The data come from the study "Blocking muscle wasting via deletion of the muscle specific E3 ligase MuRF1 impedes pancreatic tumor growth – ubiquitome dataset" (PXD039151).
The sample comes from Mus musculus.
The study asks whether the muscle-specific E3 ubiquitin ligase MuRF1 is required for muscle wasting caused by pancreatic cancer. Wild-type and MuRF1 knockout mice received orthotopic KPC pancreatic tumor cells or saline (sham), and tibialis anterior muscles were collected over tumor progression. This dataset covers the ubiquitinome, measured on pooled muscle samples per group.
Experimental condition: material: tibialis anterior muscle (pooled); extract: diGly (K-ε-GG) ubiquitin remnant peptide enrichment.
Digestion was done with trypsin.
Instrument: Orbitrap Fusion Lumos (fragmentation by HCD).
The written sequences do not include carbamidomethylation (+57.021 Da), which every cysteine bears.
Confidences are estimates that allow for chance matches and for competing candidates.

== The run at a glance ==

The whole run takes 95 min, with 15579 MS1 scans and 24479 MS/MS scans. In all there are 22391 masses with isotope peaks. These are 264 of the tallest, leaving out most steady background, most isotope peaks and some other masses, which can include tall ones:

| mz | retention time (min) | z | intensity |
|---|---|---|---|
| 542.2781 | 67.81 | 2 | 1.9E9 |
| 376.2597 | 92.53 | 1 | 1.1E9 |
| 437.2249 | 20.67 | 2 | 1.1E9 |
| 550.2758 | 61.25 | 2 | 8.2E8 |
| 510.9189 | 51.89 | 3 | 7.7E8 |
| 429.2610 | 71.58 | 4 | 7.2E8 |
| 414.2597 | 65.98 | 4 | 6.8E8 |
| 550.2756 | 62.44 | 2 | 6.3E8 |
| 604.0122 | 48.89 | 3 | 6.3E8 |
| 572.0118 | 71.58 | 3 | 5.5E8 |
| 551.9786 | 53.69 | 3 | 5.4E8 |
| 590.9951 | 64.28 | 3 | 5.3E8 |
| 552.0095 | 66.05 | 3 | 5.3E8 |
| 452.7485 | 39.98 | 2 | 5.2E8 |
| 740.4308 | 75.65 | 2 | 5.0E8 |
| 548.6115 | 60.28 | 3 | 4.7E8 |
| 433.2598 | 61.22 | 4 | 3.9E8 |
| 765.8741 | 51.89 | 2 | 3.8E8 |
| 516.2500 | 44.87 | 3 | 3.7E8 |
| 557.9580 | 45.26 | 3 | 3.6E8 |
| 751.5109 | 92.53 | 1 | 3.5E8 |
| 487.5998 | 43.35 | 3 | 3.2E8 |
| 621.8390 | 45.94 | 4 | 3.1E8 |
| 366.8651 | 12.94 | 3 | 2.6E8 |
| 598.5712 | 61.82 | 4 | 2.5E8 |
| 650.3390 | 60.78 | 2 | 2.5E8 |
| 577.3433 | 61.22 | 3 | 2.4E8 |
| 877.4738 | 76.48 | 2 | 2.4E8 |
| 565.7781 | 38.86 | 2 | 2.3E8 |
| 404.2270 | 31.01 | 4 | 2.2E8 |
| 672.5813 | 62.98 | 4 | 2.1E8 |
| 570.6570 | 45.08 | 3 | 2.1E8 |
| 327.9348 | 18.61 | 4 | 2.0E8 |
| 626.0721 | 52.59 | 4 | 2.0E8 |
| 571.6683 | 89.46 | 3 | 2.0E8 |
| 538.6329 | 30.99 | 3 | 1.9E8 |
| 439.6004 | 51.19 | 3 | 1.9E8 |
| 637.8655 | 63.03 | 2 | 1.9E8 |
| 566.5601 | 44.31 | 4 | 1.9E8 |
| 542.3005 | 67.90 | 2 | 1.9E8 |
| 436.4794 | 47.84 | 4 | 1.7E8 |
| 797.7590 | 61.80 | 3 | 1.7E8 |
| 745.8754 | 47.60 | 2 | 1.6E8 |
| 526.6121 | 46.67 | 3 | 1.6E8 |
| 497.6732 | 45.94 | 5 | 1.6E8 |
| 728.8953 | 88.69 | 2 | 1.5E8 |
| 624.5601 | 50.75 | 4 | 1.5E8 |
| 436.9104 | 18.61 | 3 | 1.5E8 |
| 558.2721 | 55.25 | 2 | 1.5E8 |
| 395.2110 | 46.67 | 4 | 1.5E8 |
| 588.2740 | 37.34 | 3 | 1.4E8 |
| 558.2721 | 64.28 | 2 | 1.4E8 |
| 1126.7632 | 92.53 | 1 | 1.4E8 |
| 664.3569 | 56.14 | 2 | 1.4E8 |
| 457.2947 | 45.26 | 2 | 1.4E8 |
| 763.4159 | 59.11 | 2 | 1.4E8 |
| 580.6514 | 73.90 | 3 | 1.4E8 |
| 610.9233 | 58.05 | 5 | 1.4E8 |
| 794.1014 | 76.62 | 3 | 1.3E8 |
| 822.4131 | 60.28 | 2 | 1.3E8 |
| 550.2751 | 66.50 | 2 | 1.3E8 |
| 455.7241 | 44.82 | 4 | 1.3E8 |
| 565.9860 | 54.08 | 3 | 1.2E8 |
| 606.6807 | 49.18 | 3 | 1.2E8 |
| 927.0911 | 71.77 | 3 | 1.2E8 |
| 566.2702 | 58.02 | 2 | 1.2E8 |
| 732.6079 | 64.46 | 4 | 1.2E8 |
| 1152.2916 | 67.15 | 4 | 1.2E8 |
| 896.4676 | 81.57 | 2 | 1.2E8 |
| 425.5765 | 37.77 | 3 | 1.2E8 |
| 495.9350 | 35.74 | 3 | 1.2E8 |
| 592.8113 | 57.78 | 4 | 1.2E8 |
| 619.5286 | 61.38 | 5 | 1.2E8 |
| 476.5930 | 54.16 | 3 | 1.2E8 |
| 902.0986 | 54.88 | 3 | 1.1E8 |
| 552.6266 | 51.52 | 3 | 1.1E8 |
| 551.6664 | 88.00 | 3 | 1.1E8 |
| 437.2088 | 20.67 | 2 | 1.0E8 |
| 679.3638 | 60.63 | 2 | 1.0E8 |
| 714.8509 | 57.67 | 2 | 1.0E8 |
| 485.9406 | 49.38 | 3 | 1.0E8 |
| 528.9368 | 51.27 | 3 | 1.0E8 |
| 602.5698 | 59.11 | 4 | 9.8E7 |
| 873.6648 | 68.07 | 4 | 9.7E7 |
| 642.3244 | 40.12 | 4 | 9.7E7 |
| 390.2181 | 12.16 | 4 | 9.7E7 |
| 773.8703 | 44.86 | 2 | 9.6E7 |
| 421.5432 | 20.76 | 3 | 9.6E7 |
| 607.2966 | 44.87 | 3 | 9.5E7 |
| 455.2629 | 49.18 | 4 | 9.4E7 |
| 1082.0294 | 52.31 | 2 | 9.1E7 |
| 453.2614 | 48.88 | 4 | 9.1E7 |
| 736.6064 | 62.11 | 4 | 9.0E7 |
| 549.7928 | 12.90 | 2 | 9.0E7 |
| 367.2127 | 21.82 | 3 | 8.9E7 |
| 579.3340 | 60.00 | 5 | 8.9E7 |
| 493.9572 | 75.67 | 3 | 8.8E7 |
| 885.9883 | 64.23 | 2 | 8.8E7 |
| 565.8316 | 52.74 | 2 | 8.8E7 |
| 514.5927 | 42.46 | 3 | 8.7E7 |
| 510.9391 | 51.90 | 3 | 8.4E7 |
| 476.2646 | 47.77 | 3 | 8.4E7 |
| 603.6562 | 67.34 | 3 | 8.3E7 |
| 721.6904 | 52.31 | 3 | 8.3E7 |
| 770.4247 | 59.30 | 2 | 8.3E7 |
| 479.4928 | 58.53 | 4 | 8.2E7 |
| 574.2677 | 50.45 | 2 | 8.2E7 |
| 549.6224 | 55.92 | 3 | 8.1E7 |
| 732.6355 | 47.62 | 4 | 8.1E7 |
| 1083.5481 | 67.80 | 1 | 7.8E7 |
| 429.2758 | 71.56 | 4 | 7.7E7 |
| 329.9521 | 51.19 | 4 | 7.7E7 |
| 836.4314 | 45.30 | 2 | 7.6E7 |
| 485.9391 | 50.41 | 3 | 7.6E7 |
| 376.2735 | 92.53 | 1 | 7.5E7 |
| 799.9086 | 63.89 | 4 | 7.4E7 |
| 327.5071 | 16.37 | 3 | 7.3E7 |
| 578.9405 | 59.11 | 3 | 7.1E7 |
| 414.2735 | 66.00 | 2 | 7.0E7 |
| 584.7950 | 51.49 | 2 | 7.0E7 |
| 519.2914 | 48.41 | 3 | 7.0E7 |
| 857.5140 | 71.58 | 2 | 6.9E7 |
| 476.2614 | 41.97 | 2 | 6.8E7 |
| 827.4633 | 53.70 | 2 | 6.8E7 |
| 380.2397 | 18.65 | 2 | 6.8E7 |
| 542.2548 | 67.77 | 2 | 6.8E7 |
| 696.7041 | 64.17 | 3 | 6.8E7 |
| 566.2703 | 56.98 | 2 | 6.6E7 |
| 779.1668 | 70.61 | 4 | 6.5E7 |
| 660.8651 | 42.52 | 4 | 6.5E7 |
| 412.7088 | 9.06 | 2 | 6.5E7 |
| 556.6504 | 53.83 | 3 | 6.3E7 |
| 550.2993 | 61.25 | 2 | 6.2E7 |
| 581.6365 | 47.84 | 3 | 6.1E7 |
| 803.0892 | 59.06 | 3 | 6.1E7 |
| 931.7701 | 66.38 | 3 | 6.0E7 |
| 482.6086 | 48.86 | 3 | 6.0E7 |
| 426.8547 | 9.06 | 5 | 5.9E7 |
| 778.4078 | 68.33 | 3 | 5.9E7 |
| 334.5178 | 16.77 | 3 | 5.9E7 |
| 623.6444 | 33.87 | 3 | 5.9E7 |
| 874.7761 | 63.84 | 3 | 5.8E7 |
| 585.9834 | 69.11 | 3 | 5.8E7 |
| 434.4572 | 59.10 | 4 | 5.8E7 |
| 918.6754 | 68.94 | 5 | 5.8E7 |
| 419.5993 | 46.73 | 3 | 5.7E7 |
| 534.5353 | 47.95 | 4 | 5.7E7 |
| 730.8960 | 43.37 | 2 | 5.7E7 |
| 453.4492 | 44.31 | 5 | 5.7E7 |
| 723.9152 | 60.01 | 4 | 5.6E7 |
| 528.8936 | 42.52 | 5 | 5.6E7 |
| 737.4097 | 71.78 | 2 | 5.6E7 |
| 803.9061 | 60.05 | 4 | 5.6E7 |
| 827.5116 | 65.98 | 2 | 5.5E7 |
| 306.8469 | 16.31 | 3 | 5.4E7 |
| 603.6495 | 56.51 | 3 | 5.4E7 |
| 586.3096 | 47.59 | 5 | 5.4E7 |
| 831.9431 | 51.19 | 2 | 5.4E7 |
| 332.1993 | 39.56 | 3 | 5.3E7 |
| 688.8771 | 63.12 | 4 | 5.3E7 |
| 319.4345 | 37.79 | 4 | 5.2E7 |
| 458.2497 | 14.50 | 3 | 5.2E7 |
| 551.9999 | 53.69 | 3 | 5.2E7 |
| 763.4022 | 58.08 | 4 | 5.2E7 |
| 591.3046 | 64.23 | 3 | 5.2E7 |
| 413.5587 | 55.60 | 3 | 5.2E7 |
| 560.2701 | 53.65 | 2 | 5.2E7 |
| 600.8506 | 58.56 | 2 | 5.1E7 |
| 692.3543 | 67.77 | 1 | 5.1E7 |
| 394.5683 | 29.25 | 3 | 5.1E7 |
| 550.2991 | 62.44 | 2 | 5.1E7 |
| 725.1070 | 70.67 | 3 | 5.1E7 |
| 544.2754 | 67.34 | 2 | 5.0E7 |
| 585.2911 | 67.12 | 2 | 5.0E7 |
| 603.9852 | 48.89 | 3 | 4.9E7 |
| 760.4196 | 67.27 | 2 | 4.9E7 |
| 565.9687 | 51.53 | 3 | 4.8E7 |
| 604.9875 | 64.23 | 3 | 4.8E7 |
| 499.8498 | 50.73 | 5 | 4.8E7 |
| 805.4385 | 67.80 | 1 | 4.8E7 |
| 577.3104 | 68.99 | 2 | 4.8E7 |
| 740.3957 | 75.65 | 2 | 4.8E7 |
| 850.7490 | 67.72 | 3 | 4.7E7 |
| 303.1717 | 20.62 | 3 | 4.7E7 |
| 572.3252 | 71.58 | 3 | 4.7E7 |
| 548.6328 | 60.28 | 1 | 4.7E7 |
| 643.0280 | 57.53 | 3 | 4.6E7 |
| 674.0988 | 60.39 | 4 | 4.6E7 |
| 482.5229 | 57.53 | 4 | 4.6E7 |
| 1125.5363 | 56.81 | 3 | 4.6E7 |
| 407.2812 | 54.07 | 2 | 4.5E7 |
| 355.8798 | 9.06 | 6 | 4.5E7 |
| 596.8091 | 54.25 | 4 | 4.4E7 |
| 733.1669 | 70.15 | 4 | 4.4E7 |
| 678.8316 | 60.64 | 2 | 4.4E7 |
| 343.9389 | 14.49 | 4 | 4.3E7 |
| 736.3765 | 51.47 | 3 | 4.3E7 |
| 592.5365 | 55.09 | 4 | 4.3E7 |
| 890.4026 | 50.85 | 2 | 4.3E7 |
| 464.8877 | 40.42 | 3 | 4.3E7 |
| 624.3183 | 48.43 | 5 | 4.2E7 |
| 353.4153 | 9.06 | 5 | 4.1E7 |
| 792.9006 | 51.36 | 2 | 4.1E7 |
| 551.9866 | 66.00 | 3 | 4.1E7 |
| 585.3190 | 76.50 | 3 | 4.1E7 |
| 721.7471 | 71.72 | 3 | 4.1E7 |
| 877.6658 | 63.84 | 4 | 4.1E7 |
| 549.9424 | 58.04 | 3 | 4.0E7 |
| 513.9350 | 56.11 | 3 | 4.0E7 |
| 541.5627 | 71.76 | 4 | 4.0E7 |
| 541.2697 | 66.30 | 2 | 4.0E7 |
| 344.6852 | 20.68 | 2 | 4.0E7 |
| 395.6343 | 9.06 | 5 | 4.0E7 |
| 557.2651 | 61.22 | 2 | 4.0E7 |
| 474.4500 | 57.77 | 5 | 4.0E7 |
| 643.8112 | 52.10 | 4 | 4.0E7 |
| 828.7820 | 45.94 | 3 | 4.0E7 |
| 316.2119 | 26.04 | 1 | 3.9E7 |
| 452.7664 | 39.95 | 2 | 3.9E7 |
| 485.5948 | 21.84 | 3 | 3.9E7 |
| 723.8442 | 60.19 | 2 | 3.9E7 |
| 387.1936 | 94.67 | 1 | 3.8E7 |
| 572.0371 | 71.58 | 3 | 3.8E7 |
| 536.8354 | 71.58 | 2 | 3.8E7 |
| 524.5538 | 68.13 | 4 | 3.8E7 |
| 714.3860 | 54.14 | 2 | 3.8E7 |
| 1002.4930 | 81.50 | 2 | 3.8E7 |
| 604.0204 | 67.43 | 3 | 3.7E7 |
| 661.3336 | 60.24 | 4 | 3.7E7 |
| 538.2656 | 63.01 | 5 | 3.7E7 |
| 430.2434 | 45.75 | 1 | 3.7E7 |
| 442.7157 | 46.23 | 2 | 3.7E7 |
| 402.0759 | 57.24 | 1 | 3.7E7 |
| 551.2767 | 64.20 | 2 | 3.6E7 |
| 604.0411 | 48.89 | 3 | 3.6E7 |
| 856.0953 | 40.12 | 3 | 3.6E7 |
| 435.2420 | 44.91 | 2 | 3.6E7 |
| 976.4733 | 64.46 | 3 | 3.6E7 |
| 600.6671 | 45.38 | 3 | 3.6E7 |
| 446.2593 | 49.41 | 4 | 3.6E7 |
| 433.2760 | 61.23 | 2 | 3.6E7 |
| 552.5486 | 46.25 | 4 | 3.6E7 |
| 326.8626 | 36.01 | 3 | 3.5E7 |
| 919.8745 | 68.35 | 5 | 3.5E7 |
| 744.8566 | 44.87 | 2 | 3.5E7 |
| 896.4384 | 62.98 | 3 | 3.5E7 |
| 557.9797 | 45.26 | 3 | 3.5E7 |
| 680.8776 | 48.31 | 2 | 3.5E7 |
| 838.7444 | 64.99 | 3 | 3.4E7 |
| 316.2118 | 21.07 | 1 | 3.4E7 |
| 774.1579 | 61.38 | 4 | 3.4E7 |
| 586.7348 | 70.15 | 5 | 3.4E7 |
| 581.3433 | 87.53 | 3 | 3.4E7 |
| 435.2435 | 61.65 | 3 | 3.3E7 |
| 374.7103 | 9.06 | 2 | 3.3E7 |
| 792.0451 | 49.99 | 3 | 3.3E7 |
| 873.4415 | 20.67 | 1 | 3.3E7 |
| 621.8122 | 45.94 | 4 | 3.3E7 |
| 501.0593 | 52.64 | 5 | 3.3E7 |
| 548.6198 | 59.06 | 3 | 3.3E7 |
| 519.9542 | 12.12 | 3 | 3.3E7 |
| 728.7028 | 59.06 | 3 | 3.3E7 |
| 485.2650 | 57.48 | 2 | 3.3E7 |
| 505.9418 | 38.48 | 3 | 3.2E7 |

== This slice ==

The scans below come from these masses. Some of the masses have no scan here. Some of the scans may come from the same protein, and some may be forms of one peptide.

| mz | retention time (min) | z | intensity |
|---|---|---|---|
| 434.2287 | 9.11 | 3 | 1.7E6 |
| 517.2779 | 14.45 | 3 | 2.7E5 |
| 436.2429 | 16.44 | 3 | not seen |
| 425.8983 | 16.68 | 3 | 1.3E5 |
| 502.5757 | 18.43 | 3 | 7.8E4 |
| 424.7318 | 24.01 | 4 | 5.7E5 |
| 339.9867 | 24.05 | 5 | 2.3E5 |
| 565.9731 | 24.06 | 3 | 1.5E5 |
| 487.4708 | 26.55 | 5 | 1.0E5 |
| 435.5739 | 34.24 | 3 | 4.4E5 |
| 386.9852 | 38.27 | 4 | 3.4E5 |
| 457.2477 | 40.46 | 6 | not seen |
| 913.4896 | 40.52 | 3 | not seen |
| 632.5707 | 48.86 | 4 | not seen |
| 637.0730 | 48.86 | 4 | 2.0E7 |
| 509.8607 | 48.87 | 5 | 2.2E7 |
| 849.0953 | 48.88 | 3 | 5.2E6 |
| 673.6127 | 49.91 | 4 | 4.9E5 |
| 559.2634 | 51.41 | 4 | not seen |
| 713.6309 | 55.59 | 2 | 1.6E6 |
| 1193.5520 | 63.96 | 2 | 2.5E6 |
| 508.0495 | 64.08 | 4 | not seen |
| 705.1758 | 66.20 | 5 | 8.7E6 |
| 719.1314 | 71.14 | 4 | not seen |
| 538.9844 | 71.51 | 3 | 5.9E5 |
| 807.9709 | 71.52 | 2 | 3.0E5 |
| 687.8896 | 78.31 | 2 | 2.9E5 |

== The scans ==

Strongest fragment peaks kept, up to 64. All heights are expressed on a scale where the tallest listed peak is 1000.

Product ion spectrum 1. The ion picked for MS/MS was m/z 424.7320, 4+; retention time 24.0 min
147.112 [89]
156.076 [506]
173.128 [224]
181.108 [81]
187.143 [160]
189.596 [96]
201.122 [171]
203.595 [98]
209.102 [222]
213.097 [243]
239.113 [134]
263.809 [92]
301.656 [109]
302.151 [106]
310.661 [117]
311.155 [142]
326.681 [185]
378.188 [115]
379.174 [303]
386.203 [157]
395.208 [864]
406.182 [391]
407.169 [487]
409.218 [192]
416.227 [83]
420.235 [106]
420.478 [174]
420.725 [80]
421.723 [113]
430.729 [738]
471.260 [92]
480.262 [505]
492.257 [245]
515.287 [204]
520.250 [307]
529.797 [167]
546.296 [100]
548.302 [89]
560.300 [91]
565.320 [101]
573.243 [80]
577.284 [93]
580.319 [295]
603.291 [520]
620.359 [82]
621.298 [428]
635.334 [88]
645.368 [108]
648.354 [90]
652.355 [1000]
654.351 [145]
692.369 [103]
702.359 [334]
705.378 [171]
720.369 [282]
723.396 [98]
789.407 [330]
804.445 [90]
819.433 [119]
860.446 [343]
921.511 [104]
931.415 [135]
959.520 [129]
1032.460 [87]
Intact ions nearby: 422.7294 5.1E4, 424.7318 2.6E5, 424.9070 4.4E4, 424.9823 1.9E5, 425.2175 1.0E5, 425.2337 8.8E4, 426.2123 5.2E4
Ion assignments: y1 +H = 156.08, y2 +G = 213.10, y4 +PV = 409.22, y5 +R = 565.32, y6 +S = 652.36, y6^2 = 326.68, y7 +H = 789.41, y7^2 = 395.21, y7^3 = 263.81, y8 +A = 860.45, y8^2 = 430.73, y9 +V = 959.52, y9^2 = 480.26, y10^2 +V = 529.80, y11^2 +T = 580.32, y13^2 +HI = 705.38, y5-17 = 548.30, y6-17 = 635.33, y7-18^2 = 386.20, y8-18^2 = 421.72, y9-18^2 = 471.26, b4-18 = 406.18, b4-17 = 407.17, b4-18^2 = 203.60, b5-17 = 520.25, b6-17 = 621.30, b6-18^2 = 310.66, b6-17^2 = 311.16, b7-17 = 720.37, b8-17 = 819.43, parent-18^4 = 420.24, parent-17^4 = 420.48, TV-28 internal = 173.13, AH-28 internal = 181.11, TV internal = 201.12, AH internal = 209.10, TH internal = 239.11, parent-17^4+i = 420.73
Rank 1: QGTHITVVAHSRPVGH
Estimated confidence: almost certain
Close rivals: none
Protein: Pyruvate dehydrogenase E1 component subunit beta, mitochondrial (Pdhb, Q9D051)

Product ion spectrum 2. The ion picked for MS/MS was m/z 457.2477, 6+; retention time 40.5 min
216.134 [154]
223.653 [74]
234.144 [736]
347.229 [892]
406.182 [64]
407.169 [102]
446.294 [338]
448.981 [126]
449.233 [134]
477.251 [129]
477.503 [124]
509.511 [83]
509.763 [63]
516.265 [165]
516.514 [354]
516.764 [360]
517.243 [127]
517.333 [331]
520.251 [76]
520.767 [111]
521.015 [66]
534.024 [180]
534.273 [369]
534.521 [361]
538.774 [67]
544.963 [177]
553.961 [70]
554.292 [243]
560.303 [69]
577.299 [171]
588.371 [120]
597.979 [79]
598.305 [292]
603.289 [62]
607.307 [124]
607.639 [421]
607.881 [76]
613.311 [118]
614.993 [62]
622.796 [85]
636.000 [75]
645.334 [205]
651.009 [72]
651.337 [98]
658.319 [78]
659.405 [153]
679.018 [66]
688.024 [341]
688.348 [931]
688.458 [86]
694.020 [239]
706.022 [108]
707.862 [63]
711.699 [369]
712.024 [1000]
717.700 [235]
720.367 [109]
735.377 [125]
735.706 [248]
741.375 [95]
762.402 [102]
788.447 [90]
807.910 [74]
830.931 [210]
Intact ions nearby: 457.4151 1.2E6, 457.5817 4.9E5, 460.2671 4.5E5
Ion assignments: y2 +SK = 234.14, y3 +L = 347.23, y4 +V = 446.29, y4^2 = 223.65, y5 +A = 517.33, y6 +A = 588.37, y7 +A = 659.41, y8 +E = 788.45, b17^3 = 613.31, b18^3 +L = 651.01, b19^3 +E = 694.02, b20^3 +A = 717.70, b21^3 +A = 741.38, y2-18 = 216.13, b4-18 = 406.18, b4-17 = 407.17, b5-17 = 520.25, b7-17 = 720.37, b15-17^2 = 762.40, b16-17^2 = 830.93
Rank 1: QGTHITVVAHSRPVGHCLEAAAVLSK
Estimated confidence: highly likely
Close rivals: none
Protein: Pyruvate dehydrogenase E1 component subunit beta, mitochondrial (Pdhb, Q9D051)

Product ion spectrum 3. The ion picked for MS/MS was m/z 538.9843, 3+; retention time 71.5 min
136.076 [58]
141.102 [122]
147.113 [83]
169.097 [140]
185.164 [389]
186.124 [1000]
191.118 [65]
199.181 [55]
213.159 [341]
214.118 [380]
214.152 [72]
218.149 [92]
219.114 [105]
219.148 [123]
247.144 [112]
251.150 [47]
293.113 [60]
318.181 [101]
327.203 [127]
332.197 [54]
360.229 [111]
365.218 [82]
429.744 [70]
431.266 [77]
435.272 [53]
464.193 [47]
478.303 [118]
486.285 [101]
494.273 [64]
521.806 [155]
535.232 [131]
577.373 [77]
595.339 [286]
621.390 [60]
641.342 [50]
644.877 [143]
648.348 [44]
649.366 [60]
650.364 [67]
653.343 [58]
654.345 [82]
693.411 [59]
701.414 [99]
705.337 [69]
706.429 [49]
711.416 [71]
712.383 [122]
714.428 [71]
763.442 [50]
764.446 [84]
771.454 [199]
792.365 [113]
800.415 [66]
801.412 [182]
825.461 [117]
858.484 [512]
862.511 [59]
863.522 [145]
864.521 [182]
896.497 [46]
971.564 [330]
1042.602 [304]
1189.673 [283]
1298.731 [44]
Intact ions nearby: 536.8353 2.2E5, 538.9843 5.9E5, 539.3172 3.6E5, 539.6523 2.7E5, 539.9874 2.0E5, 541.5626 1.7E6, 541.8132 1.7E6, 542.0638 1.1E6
Ion assignments: y1 +K = 147.11, y2 +A = 218.15, y3 +F = 365.22, y4 +L = 478.30, y5 +V = 577.37, y6 +H = 714.43, y7 +G = 771.45, y8 +S = 858.48, y8^2 = 429.74, y9 +L = 971.56, y9^2 = 486.29, y10 +A = 1042.60, y10^2 = 521.81, y11 +F = 1189.67, y11^2 = 595.34, y12^2 +V = 644.88, y13^2 +I = 701.41, b2 +NV = 214.12, b3 +I = 327.20, a2 = 186.12, VI-28 internal = 185.16, FA-28 internal = 191.12, VI internal = 213.16, FA internal = 219.11, VF-28 internal = 219.15, VF internal = 247.14, VFA internal = 318.18, FAL internal = 332.20, IVF internal = 360.23, IVFA internal = 431.27
Rank 1: NVIVFALSGHVLFAK
Estimated confidence: almost certain
Close rivals: none
Protein: Protein-cysteine N-palmitoyltransferase HHAT-like protein (Hhatl, Q9D1G3)

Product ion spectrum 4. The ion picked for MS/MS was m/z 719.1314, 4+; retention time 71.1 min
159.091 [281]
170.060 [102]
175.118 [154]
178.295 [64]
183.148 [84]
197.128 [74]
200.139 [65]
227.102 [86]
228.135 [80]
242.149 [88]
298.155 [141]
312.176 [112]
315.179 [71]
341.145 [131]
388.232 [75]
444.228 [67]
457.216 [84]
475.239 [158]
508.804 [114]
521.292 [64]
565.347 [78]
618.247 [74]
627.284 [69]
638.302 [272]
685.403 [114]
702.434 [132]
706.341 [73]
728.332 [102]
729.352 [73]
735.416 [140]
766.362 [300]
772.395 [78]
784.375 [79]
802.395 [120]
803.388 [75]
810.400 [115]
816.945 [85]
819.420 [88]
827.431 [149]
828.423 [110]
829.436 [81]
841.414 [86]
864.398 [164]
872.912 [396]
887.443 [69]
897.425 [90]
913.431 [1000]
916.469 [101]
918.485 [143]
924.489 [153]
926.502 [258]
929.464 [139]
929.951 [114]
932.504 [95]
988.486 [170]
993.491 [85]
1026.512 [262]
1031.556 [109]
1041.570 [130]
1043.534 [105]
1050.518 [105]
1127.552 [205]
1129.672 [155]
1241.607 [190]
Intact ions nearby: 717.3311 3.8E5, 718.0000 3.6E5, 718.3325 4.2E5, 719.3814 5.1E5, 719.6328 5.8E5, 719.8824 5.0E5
Ion assignments: y1 +R = 175.12, y2 +H = 312.18, y3 +Y = 475.24, y4 +Y = 638.30, y5 +Q = 766.36, y6 +F = 913.43, y6^2 = 457.22, y7 +I = 1026.51, y8 +T = 1127.55, y9 +N = 1241.61, y13^2 = 872.91, y15^2 +QL = 993.49, b2 +WK = 315.18, b6^2 = 388.23, b8^2 +LQ = 508.80, b9 +L = 1129.67, b9^2 = 565.35, b12^2 +PEN = 735.42, b13^2 +Y = 816.95, b15^2 +NT = 924.49, y13-17^2 = 864.40, b2-17 = 298.16, PE internal = 227.10, LQ internal = 242.15, PEN internal = 341.15, PENYN internal = 618.25, W immonium = 159.09
Rank 1: WKLPHLLQLPENYNTIFQYYHR
Estimated confidence: highly likely
Close rivals: none
Protein: E3 ubiquitin-protein ligase UBR3 (Ubr3, Q5U430)

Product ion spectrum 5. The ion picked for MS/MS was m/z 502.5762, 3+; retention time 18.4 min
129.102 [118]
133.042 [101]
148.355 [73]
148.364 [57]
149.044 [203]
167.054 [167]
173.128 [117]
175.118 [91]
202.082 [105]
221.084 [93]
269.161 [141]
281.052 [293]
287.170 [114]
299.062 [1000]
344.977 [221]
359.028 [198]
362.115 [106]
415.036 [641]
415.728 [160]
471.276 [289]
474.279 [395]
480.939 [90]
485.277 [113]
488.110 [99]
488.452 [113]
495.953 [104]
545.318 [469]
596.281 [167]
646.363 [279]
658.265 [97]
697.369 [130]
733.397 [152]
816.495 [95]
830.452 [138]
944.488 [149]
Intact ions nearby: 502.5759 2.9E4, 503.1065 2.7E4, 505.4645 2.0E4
Ion assignments: y1 +R = 175.12, y3 +GK[GG] = 474.28, y4 +A = 545.32, y5 +T = 646.36, y6 +S = 733.40, y7 +P = 830.45, y7^2 = 415.73, y9 +GG = 944.49, y11^2 +CS = 596.28, b3 +GGS = 202.08, b8-18 = 658.27, CSGG internal = 362.12, C(cam) immonium = 133.04
Rank 1: GGSLCSGGPSTAGK[GG]R
Estimated confidence: almost certain
Close rivals: none
Protein: E3 ubiquitin-protein ligase UBR3 (Ubr3, Q5U430)

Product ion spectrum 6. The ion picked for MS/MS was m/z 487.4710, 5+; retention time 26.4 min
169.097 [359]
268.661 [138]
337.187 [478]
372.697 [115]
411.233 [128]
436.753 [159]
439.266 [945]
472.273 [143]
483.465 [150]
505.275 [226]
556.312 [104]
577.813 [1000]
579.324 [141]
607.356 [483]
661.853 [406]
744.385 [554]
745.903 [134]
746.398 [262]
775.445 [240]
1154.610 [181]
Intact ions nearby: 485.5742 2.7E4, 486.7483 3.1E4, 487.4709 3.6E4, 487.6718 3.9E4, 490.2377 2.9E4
Ion assignments: nothing assigned
Rank 1: unknown

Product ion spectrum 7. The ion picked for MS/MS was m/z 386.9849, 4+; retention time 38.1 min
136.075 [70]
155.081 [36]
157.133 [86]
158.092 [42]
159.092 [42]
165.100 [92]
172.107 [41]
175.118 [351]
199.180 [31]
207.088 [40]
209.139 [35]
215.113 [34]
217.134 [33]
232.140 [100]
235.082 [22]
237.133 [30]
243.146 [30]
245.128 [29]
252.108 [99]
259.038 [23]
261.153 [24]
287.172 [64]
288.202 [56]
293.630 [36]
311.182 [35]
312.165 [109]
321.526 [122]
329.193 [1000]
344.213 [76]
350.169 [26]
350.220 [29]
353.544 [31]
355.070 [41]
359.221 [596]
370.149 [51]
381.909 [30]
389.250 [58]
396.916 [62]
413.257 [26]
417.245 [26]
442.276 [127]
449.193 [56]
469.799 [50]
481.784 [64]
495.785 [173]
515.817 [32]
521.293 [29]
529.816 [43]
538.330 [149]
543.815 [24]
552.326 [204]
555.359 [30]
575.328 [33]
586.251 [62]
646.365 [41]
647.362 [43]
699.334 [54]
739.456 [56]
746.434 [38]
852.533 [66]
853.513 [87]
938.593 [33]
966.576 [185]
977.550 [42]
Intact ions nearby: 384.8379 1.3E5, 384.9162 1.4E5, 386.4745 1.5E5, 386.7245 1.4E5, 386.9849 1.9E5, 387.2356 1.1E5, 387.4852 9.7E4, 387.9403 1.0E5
Ion assignments: y1 +R = 175.12, y2 +G = 232.14, y3 +P = 329.19, y3^2 = 165.10, y4 +I = 442.28, y5 +I = 555.36, b2 +HN = 252.11, b4 +IR = 521.29, b4^2 = 261.15, b6 +PK = 746.43, b8^2 +PF = 495.79, b9^2 +I = 552.33, y1-17 = 158.09, y2-17 = 215.11, y3-18 = 311.18, y3-17 = 312.17, y5-17 = 538.33, b2-17 = 235.08, b9-17^2 = 543.82, PG internal = 155.08, PF-28 internal = 217.13, PF internal = 245.13
Rank 1: HNIRPKPFIIPGR
Estimated confidence: almost certain
Close rivals: none
Protein: PDZ and LIM domain protein 3 (Pdlim3, A0A1B0GSX6)

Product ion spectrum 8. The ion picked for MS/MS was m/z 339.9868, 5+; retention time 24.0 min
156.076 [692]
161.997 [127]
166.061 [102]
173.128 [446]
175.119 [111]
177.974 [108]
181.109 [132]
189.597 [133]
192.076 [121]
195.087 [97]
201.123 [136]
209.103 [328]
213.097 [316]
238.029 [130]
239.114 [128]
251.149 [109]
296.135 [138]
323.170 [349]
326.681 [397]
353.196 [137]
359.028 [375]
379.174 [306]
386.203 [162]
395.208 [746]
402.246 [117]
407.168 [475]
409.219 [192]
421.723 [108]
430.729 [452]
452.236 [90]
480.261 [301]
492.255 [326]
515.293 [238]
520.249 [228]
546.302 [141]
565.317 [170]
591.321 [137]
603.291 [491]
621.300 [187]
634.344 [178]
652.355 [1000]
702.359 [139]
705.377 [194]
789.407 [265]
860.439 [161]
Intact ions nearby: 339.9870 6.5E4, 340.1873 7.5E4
The same neutral mass as scan 1, in a different charge state and at about the same time. Recurring here: that scan's y5, y6, y6^2, y7, y7^2, y8, y8^2 and y9^2.
Ion assignments: y1 +H = 156.08, y2 +G = 213.10, y4 +PV = 409.22, y5 +R = 565.32, y6 +S = 652.36, y6^2 = 326.68, y7 +H = 789.41, y7^2 = 395.21, y8 +A = 860.44, y8^2 = 430.73, y9^2 +V = 480.26, y2-18 = 195.09, y6-18 = 634.34, y7-18^2 = 386.20, y8-18^2 = 421.72, b4-17 = 407.17, b5-17 = 520.25, b6-17 = 621.30, TV-28 internal = 173.13, AH-28 internal = 181.11, TV internal = 201.12, AH internal = 209.10, TH internal = 239.11, HI internal = 251.15, GTH internal = 296.14, AHSR internal = 452.24
Rank 1: QGTHITVVAHSRPVGH
Estimated confidence: almost certain
Close rivals: none
Protein: Pyruvate dehydrogenase E1 component subunit beta, mitochondrial (Pdhb, Q9D051)

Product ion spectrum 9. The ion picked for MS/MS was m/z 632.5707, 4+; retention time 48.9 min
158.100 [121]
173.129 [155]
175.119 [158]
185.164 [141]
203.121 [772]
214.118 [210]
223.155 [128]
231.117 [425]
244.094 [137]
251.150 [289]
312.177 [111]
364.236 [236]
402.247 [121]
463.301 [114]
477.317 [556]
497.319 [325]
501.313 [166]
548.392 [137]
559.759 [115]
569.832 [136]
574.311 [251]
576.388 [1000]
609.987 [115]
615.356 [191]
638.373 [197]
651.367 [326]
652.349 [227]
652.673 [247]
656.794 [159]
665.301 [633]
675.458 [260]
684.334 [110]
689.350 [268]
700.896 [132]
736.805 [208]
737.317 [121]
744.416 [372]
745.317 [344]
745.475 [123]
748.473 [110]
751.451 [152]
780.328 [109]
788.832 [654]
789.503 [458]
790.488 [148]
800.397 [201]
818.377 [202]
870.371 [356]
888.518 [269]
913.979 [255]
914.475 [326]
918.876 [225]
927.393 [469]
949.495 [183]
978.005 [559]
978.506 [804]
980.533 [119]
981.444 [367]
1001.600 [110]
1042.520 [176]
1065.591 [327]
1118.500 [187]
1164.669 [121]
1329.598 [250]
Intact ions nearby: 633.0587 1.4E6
Ion assignments: y1 +R = 175.12, y4 +LGG = 402.25, y5 +V = 501.31, y6 +H = 638.37, y7 +L = 751.45, y8 +H = 888.52, y9 +I = 1001.60, y10^2 +H = 569.83, y11^2 +Y = 651.37, y12^2 +V = 700.90, y13^2 +S = 744.42, y17^2 = 913.98, y18^2 +A = 949.50, y19^2 +G = 978.01, y20^2 +E = 1042.52, b2 +MV = 231.12, b3-18 = 312.18, b8-18 = 780.33, a2 = 203.12, IHL internal = 364.24, LHVL internal = 463.30, y17^2+i = 914.48, y19^2+i = 978.51
Rank 1: MVVNEGAD[Dehydrated]GGQSVYHIHLHVLGGR
Estimated confidence: highly likely
Close rivals: none
Protein: Adenosine 5'-monophosphoramidase HINT1 (Hint1, P70349)

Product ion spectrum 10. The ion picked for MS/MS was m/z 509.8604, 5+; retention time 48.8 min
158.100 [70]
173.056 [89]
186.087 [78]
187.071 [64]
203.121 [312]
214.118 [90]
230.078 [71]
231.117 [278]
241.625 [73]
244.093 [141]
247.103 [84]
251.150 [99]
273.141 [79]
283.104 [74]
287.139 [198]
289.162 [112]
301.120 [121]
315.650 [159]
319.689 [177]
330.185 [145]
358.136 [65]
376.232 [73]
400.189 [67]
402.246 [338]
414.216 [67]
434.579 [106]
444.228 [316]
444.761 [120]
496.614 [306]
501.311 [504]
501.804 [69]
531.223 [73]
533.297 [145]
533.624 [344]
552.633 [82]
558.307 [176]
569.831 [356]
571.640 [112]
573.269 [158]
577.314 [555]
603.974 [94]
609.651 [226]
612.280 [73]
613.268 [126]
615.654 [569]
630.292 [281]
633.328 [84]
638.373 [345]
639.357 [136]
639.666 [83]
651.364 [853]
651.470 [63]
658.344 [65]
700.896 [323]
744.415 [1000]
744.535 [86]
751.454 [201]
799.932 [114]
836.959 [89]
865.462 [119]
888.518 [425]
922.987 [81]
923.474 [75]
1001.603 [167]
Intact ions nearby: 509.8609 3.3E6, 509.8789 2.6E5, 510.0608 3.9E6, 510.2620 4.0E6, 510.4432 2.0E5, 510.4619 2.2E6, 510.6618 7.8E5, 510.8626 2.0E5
Compared with scan 9, this peptide measures about 18.01 Da heavier. Recurring here: scan 9's y6, y7, y8, y9, y10^2, y11^2, y12^2 and y13^2. Shifted by that mass, divided by the ion's charge: scan 9's y17^2 to 922.99.
Ion assignments: y3 +GGR = 289.16, y4 +L = 402.25, y5 +V = 501.31, y6 +H = 638.37, y6^2 = 319.69, y7 +L = 751.45, y7^2 = 376.23, y8 +H = 888.52, y8^2 = 444.76, y9 +I = 1001.60, y10^2 +H = 569.83, y11^2 +Y = 651.36, y11^3 = 434.58, y12^2 +V = 700.90, y13^2 +S = 744.42, y13^3 = 496.61, y15^2 +GQ = 836.96, y15^3 = 558.31, y16^2 +G = 865.46, y16^3 = 577.31, y17^2 +D = 922.99, y17^3 = 615.65, y19^3 +GA = 658.34, b2 +MV = 231.12, b3 +V = 330.19, b4 +N = 444.23, b5 +E = 573.27, b6 +G = 630.29, y14-17^2 = 799.93, b6-18 = 612.28, b6-17 = 613.27, a2 = 203.12, DG internal = 173.06, GQ internal = 186.09, EG internal = 187.07, VN internal = 214.12, DGG internal = 230.08, NE internal = 244.09, HI internal = 251.15, DGGQ internal = 358.14, YHI internal = 414.22
Rank 1: MVVNEGADGGQSVYHIHLHVLGGR
Estimated confidence: almost certain
Close rivals: none
Protein: Adenosine 5'-monophosphoramidase HINT1 (Hint1, P70349)

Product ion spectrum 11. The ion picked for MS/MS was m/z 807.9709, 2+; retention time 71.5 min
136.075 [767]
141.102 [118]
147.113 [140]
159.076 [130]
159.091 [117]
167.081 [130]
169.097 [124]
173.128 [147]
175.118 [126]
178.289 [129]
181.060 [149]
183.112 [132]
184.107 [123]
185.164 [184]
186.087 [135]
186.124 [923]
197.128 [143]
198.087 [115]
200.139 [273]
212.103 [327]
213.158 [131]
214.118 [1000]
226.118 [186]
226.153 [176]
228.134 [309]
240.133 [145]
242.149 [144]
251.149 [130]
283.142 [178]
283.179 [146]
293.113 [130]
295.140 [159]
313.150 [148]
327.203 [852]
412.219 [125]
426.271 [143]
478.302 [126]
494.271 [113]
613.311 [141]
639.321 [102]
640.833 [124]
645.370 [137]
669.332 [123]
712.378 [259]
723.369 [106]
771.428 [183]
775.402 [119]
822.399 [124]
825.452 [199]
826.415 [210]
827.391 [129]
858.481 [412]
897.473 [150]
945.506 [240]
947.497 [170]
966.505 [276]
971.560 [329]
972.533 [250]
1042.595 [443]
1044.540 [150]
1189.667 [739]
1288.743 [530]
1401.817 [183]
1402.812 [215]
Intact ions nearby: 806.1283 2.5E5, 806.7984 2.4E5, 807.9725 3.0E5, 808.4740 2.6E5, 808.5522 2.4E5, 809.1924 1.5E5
Same neutral mass as scan 3, at another charge and at about the same time. Shared peaks include scan 3's b2, b3, y1, y4, y8, y9, y10 and y11.
Ion assignments: y1 +K = 147.11, y4 +LFA = 478.30, y8 = 858.48, y9 +L = 971.56, y10 +A = 1042.60, y11 +F = 1189.67, y12 +V = 1288.74, y13 +I = 1401.82, b2 +NV = 214.12, b3 +I = 327.20, b4 +V = 426.27, y2-18 = 200.14, a2 = 186.12, y13+i = 1402.81
Rank 1: NVIVFALSGHVLFAK
Estimated confidence: almost certain
Close rivals: none
Protein: Protein-cysteine N-palmitoyltransferase HHAT-like protein (Hhatl, Q9D1G3)

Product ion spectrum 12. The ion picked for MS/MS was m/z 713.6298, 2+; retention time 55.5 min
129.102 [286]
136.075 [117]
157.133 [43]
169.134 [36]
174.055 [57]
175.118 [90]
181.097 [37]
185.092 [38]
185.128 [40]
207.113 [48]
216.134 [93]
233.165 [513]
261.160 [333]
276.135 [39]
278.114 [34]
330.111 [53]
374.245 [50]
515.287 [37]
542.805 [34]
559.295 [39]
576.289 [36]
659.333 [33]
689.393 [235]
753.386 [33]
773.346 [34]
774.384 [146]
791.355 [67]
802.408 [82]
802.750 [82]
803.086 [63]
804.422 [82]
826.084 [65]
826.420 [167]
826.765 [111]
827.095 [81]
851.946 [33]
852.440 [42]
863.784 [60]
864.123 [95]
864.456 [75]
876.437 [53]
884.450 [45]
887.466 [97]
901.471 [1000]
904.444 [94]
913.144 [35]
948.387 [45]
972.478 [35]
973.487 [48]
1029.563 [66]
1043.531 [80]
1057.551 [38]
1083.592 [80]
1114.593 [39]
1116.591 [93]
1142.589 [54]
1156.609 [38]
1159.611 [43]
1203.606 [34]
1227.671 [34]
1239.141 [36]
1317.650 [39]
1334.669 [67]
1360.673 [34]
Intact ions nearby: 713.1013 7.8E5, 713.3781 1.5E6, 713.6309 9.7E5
Ion assignments: nothing assigned
Rank 1: no peptide assigned

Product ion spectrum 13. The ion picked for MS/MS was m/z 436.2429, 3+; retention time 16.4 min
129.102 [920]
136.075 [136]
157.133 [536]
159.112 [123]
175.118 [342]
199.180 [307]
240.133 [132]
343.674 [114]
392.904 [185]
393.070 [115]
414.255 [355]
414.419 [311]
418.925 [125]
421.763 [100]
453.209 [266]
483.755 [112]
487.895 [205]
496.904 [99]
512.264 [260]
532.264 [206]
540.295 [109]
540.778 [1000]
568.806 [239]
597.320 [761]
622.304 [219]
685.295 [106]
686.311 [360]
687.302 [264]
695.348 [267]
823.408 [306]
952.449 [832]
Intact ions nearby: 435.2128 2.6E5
Ion assignments: y1 +R = 175.12, y3 +YD = 453.21, y4 +K[GG] = 695.35, y5 +Q = 823.41, y6 +E = 952.45, y7^2 +K = 540.78, y8^2 +L = 597.32, y7-17^2 = 532.26, a2 = 199.18, Y immonium = 136.08
Rank 1: ILKEQK[GG]YDR
Estimated confidence: almost certain
Close rivals: none
Protein: NEDD8-activating enzyme E1 regulatory subunit (Nae1, Q8VBW6)

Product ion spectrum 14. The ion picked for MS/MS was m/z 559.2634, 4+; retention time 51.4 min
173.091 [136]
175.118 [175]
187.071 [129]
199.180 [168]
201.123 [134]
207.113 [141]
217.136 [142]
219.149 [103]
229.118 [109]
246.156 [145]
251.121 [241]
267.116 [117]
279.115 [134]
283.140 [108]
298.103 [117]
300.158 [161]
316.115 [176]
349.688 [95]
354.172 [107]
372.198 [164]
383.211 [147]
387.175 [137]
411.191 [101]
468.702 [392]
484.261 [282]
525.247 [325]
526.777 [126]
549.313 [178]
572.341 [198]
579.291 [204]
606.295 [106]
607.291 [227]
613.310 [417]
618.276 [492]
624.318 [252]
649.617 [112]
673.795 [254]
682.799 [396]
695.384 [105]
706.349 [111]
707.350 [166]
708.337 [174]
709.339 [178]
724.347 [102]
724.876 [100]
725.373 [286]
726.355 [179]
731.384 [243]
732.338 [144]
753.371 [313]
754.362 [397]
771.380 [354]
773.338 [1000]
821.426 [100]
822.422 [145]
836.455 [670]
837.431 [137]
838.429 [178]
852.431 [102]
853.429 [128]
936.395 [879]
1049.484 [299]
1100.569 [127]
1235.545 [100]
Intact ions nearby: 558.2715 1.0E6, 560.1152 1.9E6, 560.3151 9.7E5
Ion assignments: y1 +R = 175.12, y2 +A = 246.16, y3 +H = 383.21, y4 +T = 484.26, y5 +E = 613.31, y6 +C = 773.34, y6^2 = 387.18, y7 +Y = 936.40, y7^2 = 468.70, y8 +L = 1049.48, y8^2 = 525.25, y10 +GE = 1235.55, y10^2 = 618.28, y11^2 +E = 682.80, y12^2 +V = 732.34, b5 = 624.32, b6 +F = 771.38, y11-18^2 = 673.80, b5-18 = 606.30, b5-17 = 607.29, b6-18 = 753.37, b6-17 = 754.36, b7-18 = 852.43, b7-17 = 853.43, EG internal = 187.07, VE-28 internal = 201.12, VE internal = 229.12, EGE-18 internal = 298.10, GEL internal = 300.16, EGE internal = 316.12
Rank 1: QKGYFFVEGELYCETHAR
Estimated confidence: almost certain
Close rivals: none
Protein: PDZ and LIM domain protein 3 (Pdlim3, A0A1B0GSX6)

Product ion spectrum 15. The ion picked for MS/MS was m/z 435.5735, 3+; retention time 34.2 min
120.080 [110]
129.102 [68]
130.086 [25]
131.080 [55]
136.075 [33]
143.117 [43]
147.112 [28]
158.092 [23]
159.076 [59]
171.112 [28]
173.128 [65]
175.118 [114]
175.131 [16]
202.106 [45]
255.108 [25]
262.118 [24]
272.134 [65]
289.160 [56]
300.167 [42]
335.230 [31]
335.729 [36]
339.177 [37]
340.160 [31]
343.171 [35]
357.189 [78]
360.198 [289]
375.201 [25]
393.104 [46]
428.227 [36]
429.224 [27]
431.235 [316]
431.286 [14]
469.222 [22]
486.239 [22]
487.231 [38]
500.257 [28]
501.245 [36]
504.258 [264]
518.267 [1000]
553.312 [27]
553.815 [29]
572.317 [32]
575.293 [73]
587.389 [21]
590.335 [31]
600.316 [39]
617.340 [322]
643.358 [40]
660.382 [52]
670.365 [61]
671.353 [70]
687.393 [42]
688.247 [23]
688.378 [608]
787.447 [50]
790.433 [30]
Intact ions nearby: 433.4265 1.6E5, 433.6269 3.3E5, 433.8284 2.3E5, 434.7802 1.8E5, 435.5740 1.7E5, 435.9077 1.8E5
Ion assignments: y1 +R = 175.12, y2 +N = 289.16, y3 +A = 360.20, y4 +A = 431.24, y5 +S = 518.27, b2 +K[GG]N = 357.19, b3 +F = 504.26, b4 +I = 617.34, b5 +A = 688.38, b6 +V = 787.45, y1-17 = 158.09, y2-17 = 272.13, y3-17 = 343.17, y5-18 = 500.26, y5-17 = 501.25, b2-18 = 339.18, b2-17 = 340.16, b3-18 = 486.24, b3-17 = 487.23, b4-17 = 600.32, b4-18^2 = 300.17, b5-18 = 670.37, b5-17 = 671.35, b7-17^2 = 429.22, a5 = 660.38, SA-28 internal = 131.08, AV-28 internal = 143.12, SA internal = 159.08, AV internal = 171.11, NF internal = 262.12, NFI internal = 375.20, F immonium = 120.08
Rank 1: K[GG]NFIAVSAANR
Estimated confidence: almost certain
Close rivals: none
Protein: Myosin light chain kinase 2, skeletal/cardiac muscle (Mylk2, Q8VCR8)

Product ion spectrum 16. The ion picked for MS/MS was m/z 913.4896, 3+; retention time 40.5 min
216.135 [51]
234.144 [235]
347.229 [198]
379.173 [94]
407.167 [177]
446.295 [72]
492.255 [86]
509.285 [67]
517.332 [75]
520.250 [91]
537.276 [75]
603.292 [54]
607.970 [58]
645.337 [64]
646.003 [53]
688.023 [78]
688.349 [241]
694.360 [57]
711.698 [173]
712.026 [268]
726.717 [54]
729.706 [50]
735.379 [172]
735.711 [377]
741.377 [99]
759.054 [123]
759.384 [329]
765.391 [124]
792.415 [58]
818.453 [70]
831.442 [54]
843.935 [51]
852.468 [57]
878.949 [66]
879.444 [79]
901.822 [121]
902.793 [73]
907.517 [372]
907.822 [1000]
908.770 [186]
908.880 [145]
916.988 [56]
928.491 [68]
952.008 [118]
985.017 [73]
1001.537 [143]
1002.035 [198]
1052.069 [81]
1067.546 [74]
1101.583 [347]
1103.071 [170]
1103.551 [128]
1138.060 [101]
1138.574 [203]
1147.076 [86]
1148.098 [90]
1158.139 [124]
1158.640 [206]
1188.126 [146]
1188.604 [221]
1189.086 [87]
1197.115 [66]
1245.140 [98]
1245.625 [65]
Same neutral mass as scan 2, at another charge and at about the same time. Shared peaks include that scan's y2, y3, y4 and y5.
Ion assignments: y2 +SK = 234.14, y3 +L = 347.23, y4 +V = 446.30, y5 +A = 517.33, y18^2 = 952.01, y19^2 +V = 1001.54, y21^2 +TV = 1101.58, y22^2 +I = 1158.14, b5 = 537.28, b9 = 907.52, b22^2 = 1147.08, y2-18 = 216.14, b4-17 = 407.17, b5-17 = 520.25, b8-18 = 818.45, b20-17^2 = 1067.55, b21-17^2 = 1103.07, b22-18^2 = 1138.06, b22-17^2 = 1138.57, b23-17^2 = 1188.13, a5 = 509.29, parent-17^3 = 907.82, y19^2+i = 1002.04, y22^2+i = 1158.64
Rank 1: QGTHITVVAHSRPVGHCLEAAAVLSK
Estimated confidence: highly likely
Close rivals: none
Protein: Pyruvate dehydrogenase E1 component subunit beta, mitochondrial (Pdhb, Q9D051)

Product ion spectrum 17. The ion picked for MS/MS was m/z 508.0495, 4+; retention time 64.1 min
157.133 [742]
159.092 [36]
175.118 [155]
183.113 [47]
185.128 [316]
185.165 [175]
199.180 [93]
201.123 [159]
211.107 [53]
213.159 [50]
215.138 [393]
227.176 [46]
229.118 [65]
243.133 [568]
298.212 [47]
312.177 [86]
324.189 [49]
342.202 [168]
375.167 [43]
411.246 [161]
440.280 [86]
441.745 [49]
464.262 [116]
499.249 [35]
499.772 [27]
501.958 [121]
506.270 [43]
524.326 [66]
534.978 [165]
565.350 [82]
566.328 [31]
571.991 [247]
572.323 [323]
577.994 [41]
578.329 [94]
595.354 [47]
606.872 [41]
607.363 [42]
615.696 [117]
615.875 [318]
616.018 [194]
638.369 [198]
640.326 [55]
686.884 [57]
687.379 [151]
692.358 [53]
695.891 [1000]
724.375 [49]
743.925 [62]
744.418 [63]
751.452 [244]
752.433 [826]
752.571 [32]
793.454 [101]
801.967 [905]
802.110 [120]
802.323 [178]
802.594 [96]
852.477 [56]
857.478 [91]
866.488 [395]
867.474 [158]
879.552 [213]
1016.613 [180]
Ion assignments: y1 +R = 175.12, y2 +H = 312.18, y3 +V = 411.25, y4 +I = 524.33, y5 +N = 638.37, y6 +L = 751.45, y7 +K = 879.55, y7^2 = 440.28, y8 +H = 1016.61, y9^2 +L = 565.35, y10^2 +T = 615.88, y11^2 +C = 695.89, y11^3 = 464.26, y12^2 +I = 752.43, y12^3 = 501.96, y13^2 +V = 801.97, y13^3 = 534.98, y14^2 +E = 866.49, y14^3 = 577.99, b2 +AL = 185.13, b3 +L = 298.21, y10-18^2 = 606.87, y10-17^2 = 607.36, y11-18^2 = 686.88, y11-17^2 = 687.38, y12-17^2 = 743.93, y13-17^2 = 793.45, y14-18^2 = 857.48, b13-18^2 = 744.42, a2 = 157.13, VI-28 internal = 185.17, LL-28 internal = 199.18, EV-28 internal = 201.12, EV-18 internal = 211.11, VI internal = 213.16, TL internal = 215.14, LL internal = 227.18, EV internal = 229.12, LE internal = 243.13, LEV-18 internal = 324.19, LEV internal = 342.20, ICT internal = 375.17
Rank 1: ALLEVICTLHKLNIVHR
Estimated confidence: almost certain
Close rivals: none
Protein: Phosphorylase b kinase gamma catalytic chain, skeletal muscle/heart isoform (Phkg1, P07934)

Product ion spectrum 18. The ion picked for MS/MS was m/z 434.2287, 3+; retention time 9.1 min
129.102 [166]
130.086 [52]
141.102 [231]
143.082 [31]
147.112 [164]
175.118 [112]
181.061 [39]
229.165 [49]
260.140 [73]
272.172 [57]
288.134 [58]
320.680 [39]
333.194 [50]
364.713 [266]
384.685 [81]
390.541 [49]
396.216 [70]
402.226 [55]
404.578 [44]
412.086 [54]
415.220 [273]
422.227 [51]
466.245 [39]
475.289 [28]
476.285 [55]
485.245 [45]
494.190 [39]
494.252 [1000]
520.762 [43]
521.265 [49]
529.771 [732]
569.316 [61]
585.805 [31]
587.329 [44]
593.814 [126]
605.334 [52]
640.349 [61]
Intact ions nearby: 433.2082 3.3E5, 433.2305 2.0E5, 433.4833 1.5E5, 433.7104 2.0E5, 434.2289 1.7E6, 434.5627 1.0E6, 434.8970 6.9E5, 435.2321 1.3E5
Ion assignments: y1 +R = 175.12, y2 +P = 272.17, y7^2 = 364.71, y8^2 +D = 422.23, y10^2 +GS = 494.25, y11^2 +A = 529.77, y5-17 = 569.32, y6-17 = 640.35, y6-17^2 = 320.68, y10-18^2 = 485.25, y11-18^2 = 520.76, b8-18^2 = 384.69, AA internal = 143.08, y11-18^2+i = 521.27
Rank 1: K[GG]AGSDAAASRPR
Estimated confidence: almost certain
Close rivals: none
Protein: Large ribosomal subunit protein eL6 (Rpl6, P47911)

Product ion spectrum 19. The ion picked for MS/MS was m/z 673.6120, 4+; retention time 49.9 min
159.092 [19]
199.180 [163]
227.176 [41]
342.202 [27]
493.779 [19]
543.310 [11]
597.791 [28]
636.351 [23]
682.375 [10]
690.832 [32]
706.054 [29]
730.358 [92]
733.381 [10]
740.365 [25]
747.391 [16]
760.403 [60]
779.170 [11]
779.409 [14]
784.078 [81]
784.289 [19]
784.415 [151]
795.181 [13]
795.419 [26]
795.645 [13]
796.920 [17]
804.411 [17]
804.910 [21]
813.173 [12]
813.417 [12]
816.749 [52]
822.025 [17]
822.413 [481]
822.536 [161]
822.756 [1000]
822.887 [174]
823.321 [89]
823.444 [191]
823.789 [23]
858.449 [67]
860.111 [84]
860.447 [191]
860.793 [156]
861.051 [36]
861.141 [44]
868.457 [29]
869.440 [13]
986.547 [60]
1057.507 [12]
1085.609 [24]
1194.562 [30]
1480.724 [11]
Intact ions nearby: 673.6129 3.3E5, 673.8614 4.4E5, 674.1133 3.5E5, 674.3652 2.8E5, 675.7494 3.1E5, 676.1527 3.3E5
Ion assignments: y6 = 730.36, y7 +K = 858.45, y8 +K = 986.55, y8^2 = 493.78, y9 +V = 1085.61, y9^2 = 543.31, y10^2 +W = 636.35, y12^2 +GH = 733.38, y16^3 = 682.38, y17^3 +A = 706.05, y18^3 +Y = 760.40, y19^3 +A = 784.08, y20^3 +D = 822.41, y21^3 +I = 860.11, b2 +LI = 227.18, b3 +D = 342.20, a2 = 199.18, W immonium = 159.09, y19^3+i = 784.42, y21^3+i = 860.45
Rank 1: LIDAYAFRIYGHWVKKGQQQNR
Estimated confidence: almost certain
Close rivals: none
Protein: Phosphorylase b kinase gamma catalytic chain, skeletal muscle/heart isoform (Phkg1, P07934)

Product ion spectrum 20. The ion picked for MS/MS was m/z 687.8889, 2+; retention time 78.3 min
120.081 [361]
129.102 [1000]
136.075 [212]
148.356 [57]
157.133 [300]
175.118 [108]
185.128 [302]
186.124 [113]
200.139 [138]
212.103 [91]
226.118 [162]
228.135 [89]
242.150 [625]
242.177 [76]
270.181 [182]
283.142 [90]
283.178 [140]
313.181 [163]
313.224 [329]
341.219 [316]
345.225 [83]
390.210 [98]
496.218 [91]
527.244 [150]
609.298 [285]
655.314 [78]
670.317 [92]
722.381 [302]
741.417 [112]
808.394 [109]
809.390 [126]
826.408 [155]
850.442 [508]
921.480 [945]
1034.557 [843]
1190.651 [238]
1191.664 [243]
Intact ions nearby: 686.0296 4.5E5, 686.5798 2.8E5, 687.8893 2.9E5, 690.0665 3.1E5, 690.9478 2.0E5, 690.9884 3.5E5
Ion assignments: y1 +R = 175.12, y7 = 921.48, y8 +L = 1034.56, y10 +GV = 1190.65, b2 +AL = 185.13, b3 +G = 242.15, b4 +V = 341.22, a2 = 157.13, a4 = 313.22, LGV internal = 270.18, y10+i = 1191.66
Rank 1: ALGVLSQLIW[Dioxidation]SR
Estimated confidence: less likely
Close rivals: none
Protein: a variant or close relative of Citrate synthase, mitochondrial (Cs, Q9CZU6), if the peptide is right

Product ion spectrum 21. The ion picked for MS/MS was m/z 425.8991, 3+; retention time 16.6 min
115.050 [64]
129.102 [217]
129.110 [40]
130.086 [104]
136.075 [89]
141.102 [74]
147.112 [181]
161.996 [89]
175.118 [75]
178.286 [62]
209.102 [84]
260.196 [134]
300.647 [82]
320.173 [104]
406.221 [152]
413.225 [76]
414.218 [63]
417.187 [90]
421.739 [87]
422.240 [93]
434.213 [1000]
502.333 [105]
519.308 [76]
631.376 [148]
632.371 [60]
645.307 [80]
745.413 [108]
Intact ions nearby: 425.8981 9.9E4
Ion assignments: y1 +K = 147.11, y2 +L = 260.20, y3 +K[GG] = 502.33, y4 +E = 631.38, y5 +N = 745.41, y6^2 +P = 421.74, b2 +RY = 320.17, b3 +N = 434.21, b5 +PN = 645.31, y1-18 = 129.10, y1-17 = 130.09, y6-17^2 = 413.23, b3-17 = 417.19, a3 = 406.22, Y immonium = 136.08, y6^2+i = 422.24
Rank 1: RYNPNEK[GG]LK
Estimated confidence: almost certain
Close rivals: none
Protein: Myosin light chain kinase 2, skeletal/cardiac muscle (Mylk2, Q8VCR8)

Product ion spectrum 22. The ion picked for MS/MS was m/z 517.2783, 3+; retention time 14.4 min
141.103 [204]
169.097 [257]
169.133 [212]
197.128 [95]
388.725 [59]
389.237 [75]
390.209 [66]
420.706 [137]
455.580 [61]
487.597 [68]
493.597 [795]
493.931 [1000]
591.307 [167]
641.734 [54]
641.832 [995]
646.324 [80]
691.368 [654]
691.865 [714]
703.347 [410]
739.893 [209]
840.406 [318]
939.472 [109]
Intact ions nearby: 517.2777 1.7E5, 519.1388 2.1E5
Ion assignments: y7 = 646.32, y8 +G = 703.35, y9 +H = 840.41, y9^2 = 420.71, y10 +V = 939.47, y11^2 +K[GG] = 591.31, y12^2 +T = 641.83, y13^2 +V = 691.37, y14^2 +P = 739.89, y14^3 = 493.60, b2 +AP = 169.10, a2 = 141.10, PV-28 internal = 169.13, PV internal = 197.13, y14^3+i = 493.93, y13^2+i = 691.87
Rank 1: APVTK[GG]VHGGAGSAQR
Estimated confidence: almost certain
Close rivals: none
Protein: PDZ and LIM domain protein 3 (Pdlim3, A0A1B0GSX6)

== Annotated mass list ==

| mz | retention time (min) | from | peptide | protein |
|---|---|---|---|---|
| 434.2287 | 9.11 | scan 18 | K[GG]AGSDAAASRPR | Rpl6 |
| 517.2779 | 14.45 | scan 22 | APVTK[GG]VHGGAGSAQR | Pdlim3 |
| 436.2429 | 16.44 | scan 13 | ILKEQK[GG]YDR | Nae1 |
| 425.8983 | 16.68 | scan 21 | RYNPNEK[GG]LK | Mylk2 |
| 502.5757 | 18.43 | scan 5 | GGSLCSGGPSTAGK[GG]R | Ubr3 |
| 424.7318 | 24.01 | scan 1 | QGTHITVVAHSRPVGH | Pdhb |
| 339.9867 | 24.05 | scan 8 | QGTHITVVAHSRPVGH | Pdhb |
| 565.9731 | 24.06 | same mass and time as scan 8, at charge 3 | QGTHITVVAHSRPVGH | Pdhb |
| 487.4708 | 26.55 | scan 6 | not assigned | - |
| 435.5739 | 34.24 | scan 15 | K[GG]NFIAVSAANR | Mylk2 |
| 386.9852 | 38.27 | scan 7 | HNIRPKPFIIPGR | Pdlim3 |
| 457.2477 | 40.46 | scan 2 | QGTHITVVAHSRPVGHCLEAAAVLSK | Pdhb |
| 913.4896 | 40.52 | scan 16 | QGTHITVVAHSRPVGHCLEAAAVLSK | Pdhb |
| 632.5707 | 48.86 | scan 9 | MVVNEGAD[Dehydrated]GGQSVYHIHLHVLGGR | Hint1 |
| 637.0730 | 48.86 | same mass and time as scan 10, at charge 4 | MVVNEGADGGQSVYHIHLHVLGGR | Hint1 |
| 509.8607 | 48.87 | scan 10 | MVVNEGADGGQSVYHIHLHVLGGR | Hint1 |
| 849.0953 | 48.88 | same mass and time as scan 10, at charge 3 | MVVNEGADGGQSVYHIHLHVLGGR | Hint1 |
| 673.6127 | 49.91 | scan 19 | LIDAYAFRIYGHWVKKGQQQNR | Phkg1 |
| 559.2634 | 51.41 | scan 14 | QKGYFFVEGELYCETHAR | Pdlim3 |
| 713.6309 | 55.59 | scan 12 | not assigned | - |
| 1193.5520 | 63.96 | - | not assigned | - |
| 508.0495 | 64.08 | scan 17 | ALLEVICTLHKLNIVHR | Phkg1 |
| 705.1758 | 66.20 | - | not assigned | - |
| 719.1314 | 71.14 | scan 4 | WKLPHLLQLPENYNTIFQYYHR | Ubr3 |
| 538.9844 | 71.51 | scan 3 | NVIVFALSGHVLFAK | Hhatl |
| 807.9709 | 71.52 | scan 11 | NVIVFALSGHVLFAK | Hhatl |
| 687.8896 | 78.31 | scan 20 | ALGVLSQLIW[Dioxidation]SR (only a guess) | a variant or close relative of Cs, if the peptide is right |

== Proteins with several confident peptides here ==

- Scans 1, 2, 8 and 16: 2 peptides of Pyruvate dehydrogenase E1 component subunit beta, mitochondrial (Pdhb, Q9D051). These scans cover residues 233-258 of its 359 residues.
- Scans 4 and 5: 2 peptides of E3 ubiquitin-protein ligase UBR3 (Ubr3, Q5U430). These scans cover residues 1467-1481 and 1743-1764 of its 1889 residues.
- Scans 7, 14 and 22: 3 peptides of PDZ and LIM domain protein 3 (Pdlim3, A0A1B0GSX6). These scans cover residues 119-131, 276-290 and 329-346 of its 364 residues.
- Scans 15 and 21: 2 peptides of Myosin light chain kinase 2, skeletal/cardiac muscle (Mylk2, Q8VCR8). These scans cover residues 449-457 and 588-598 of its 613 residues.
- Scans 17 and 19: 2 peptides of Phosphorylase b kinase gamma catalytic chain, skeletal muscle/heart isoform (Phkg1, P07934). These scans cover residues 133-149 and 346-367 of its 388 residues.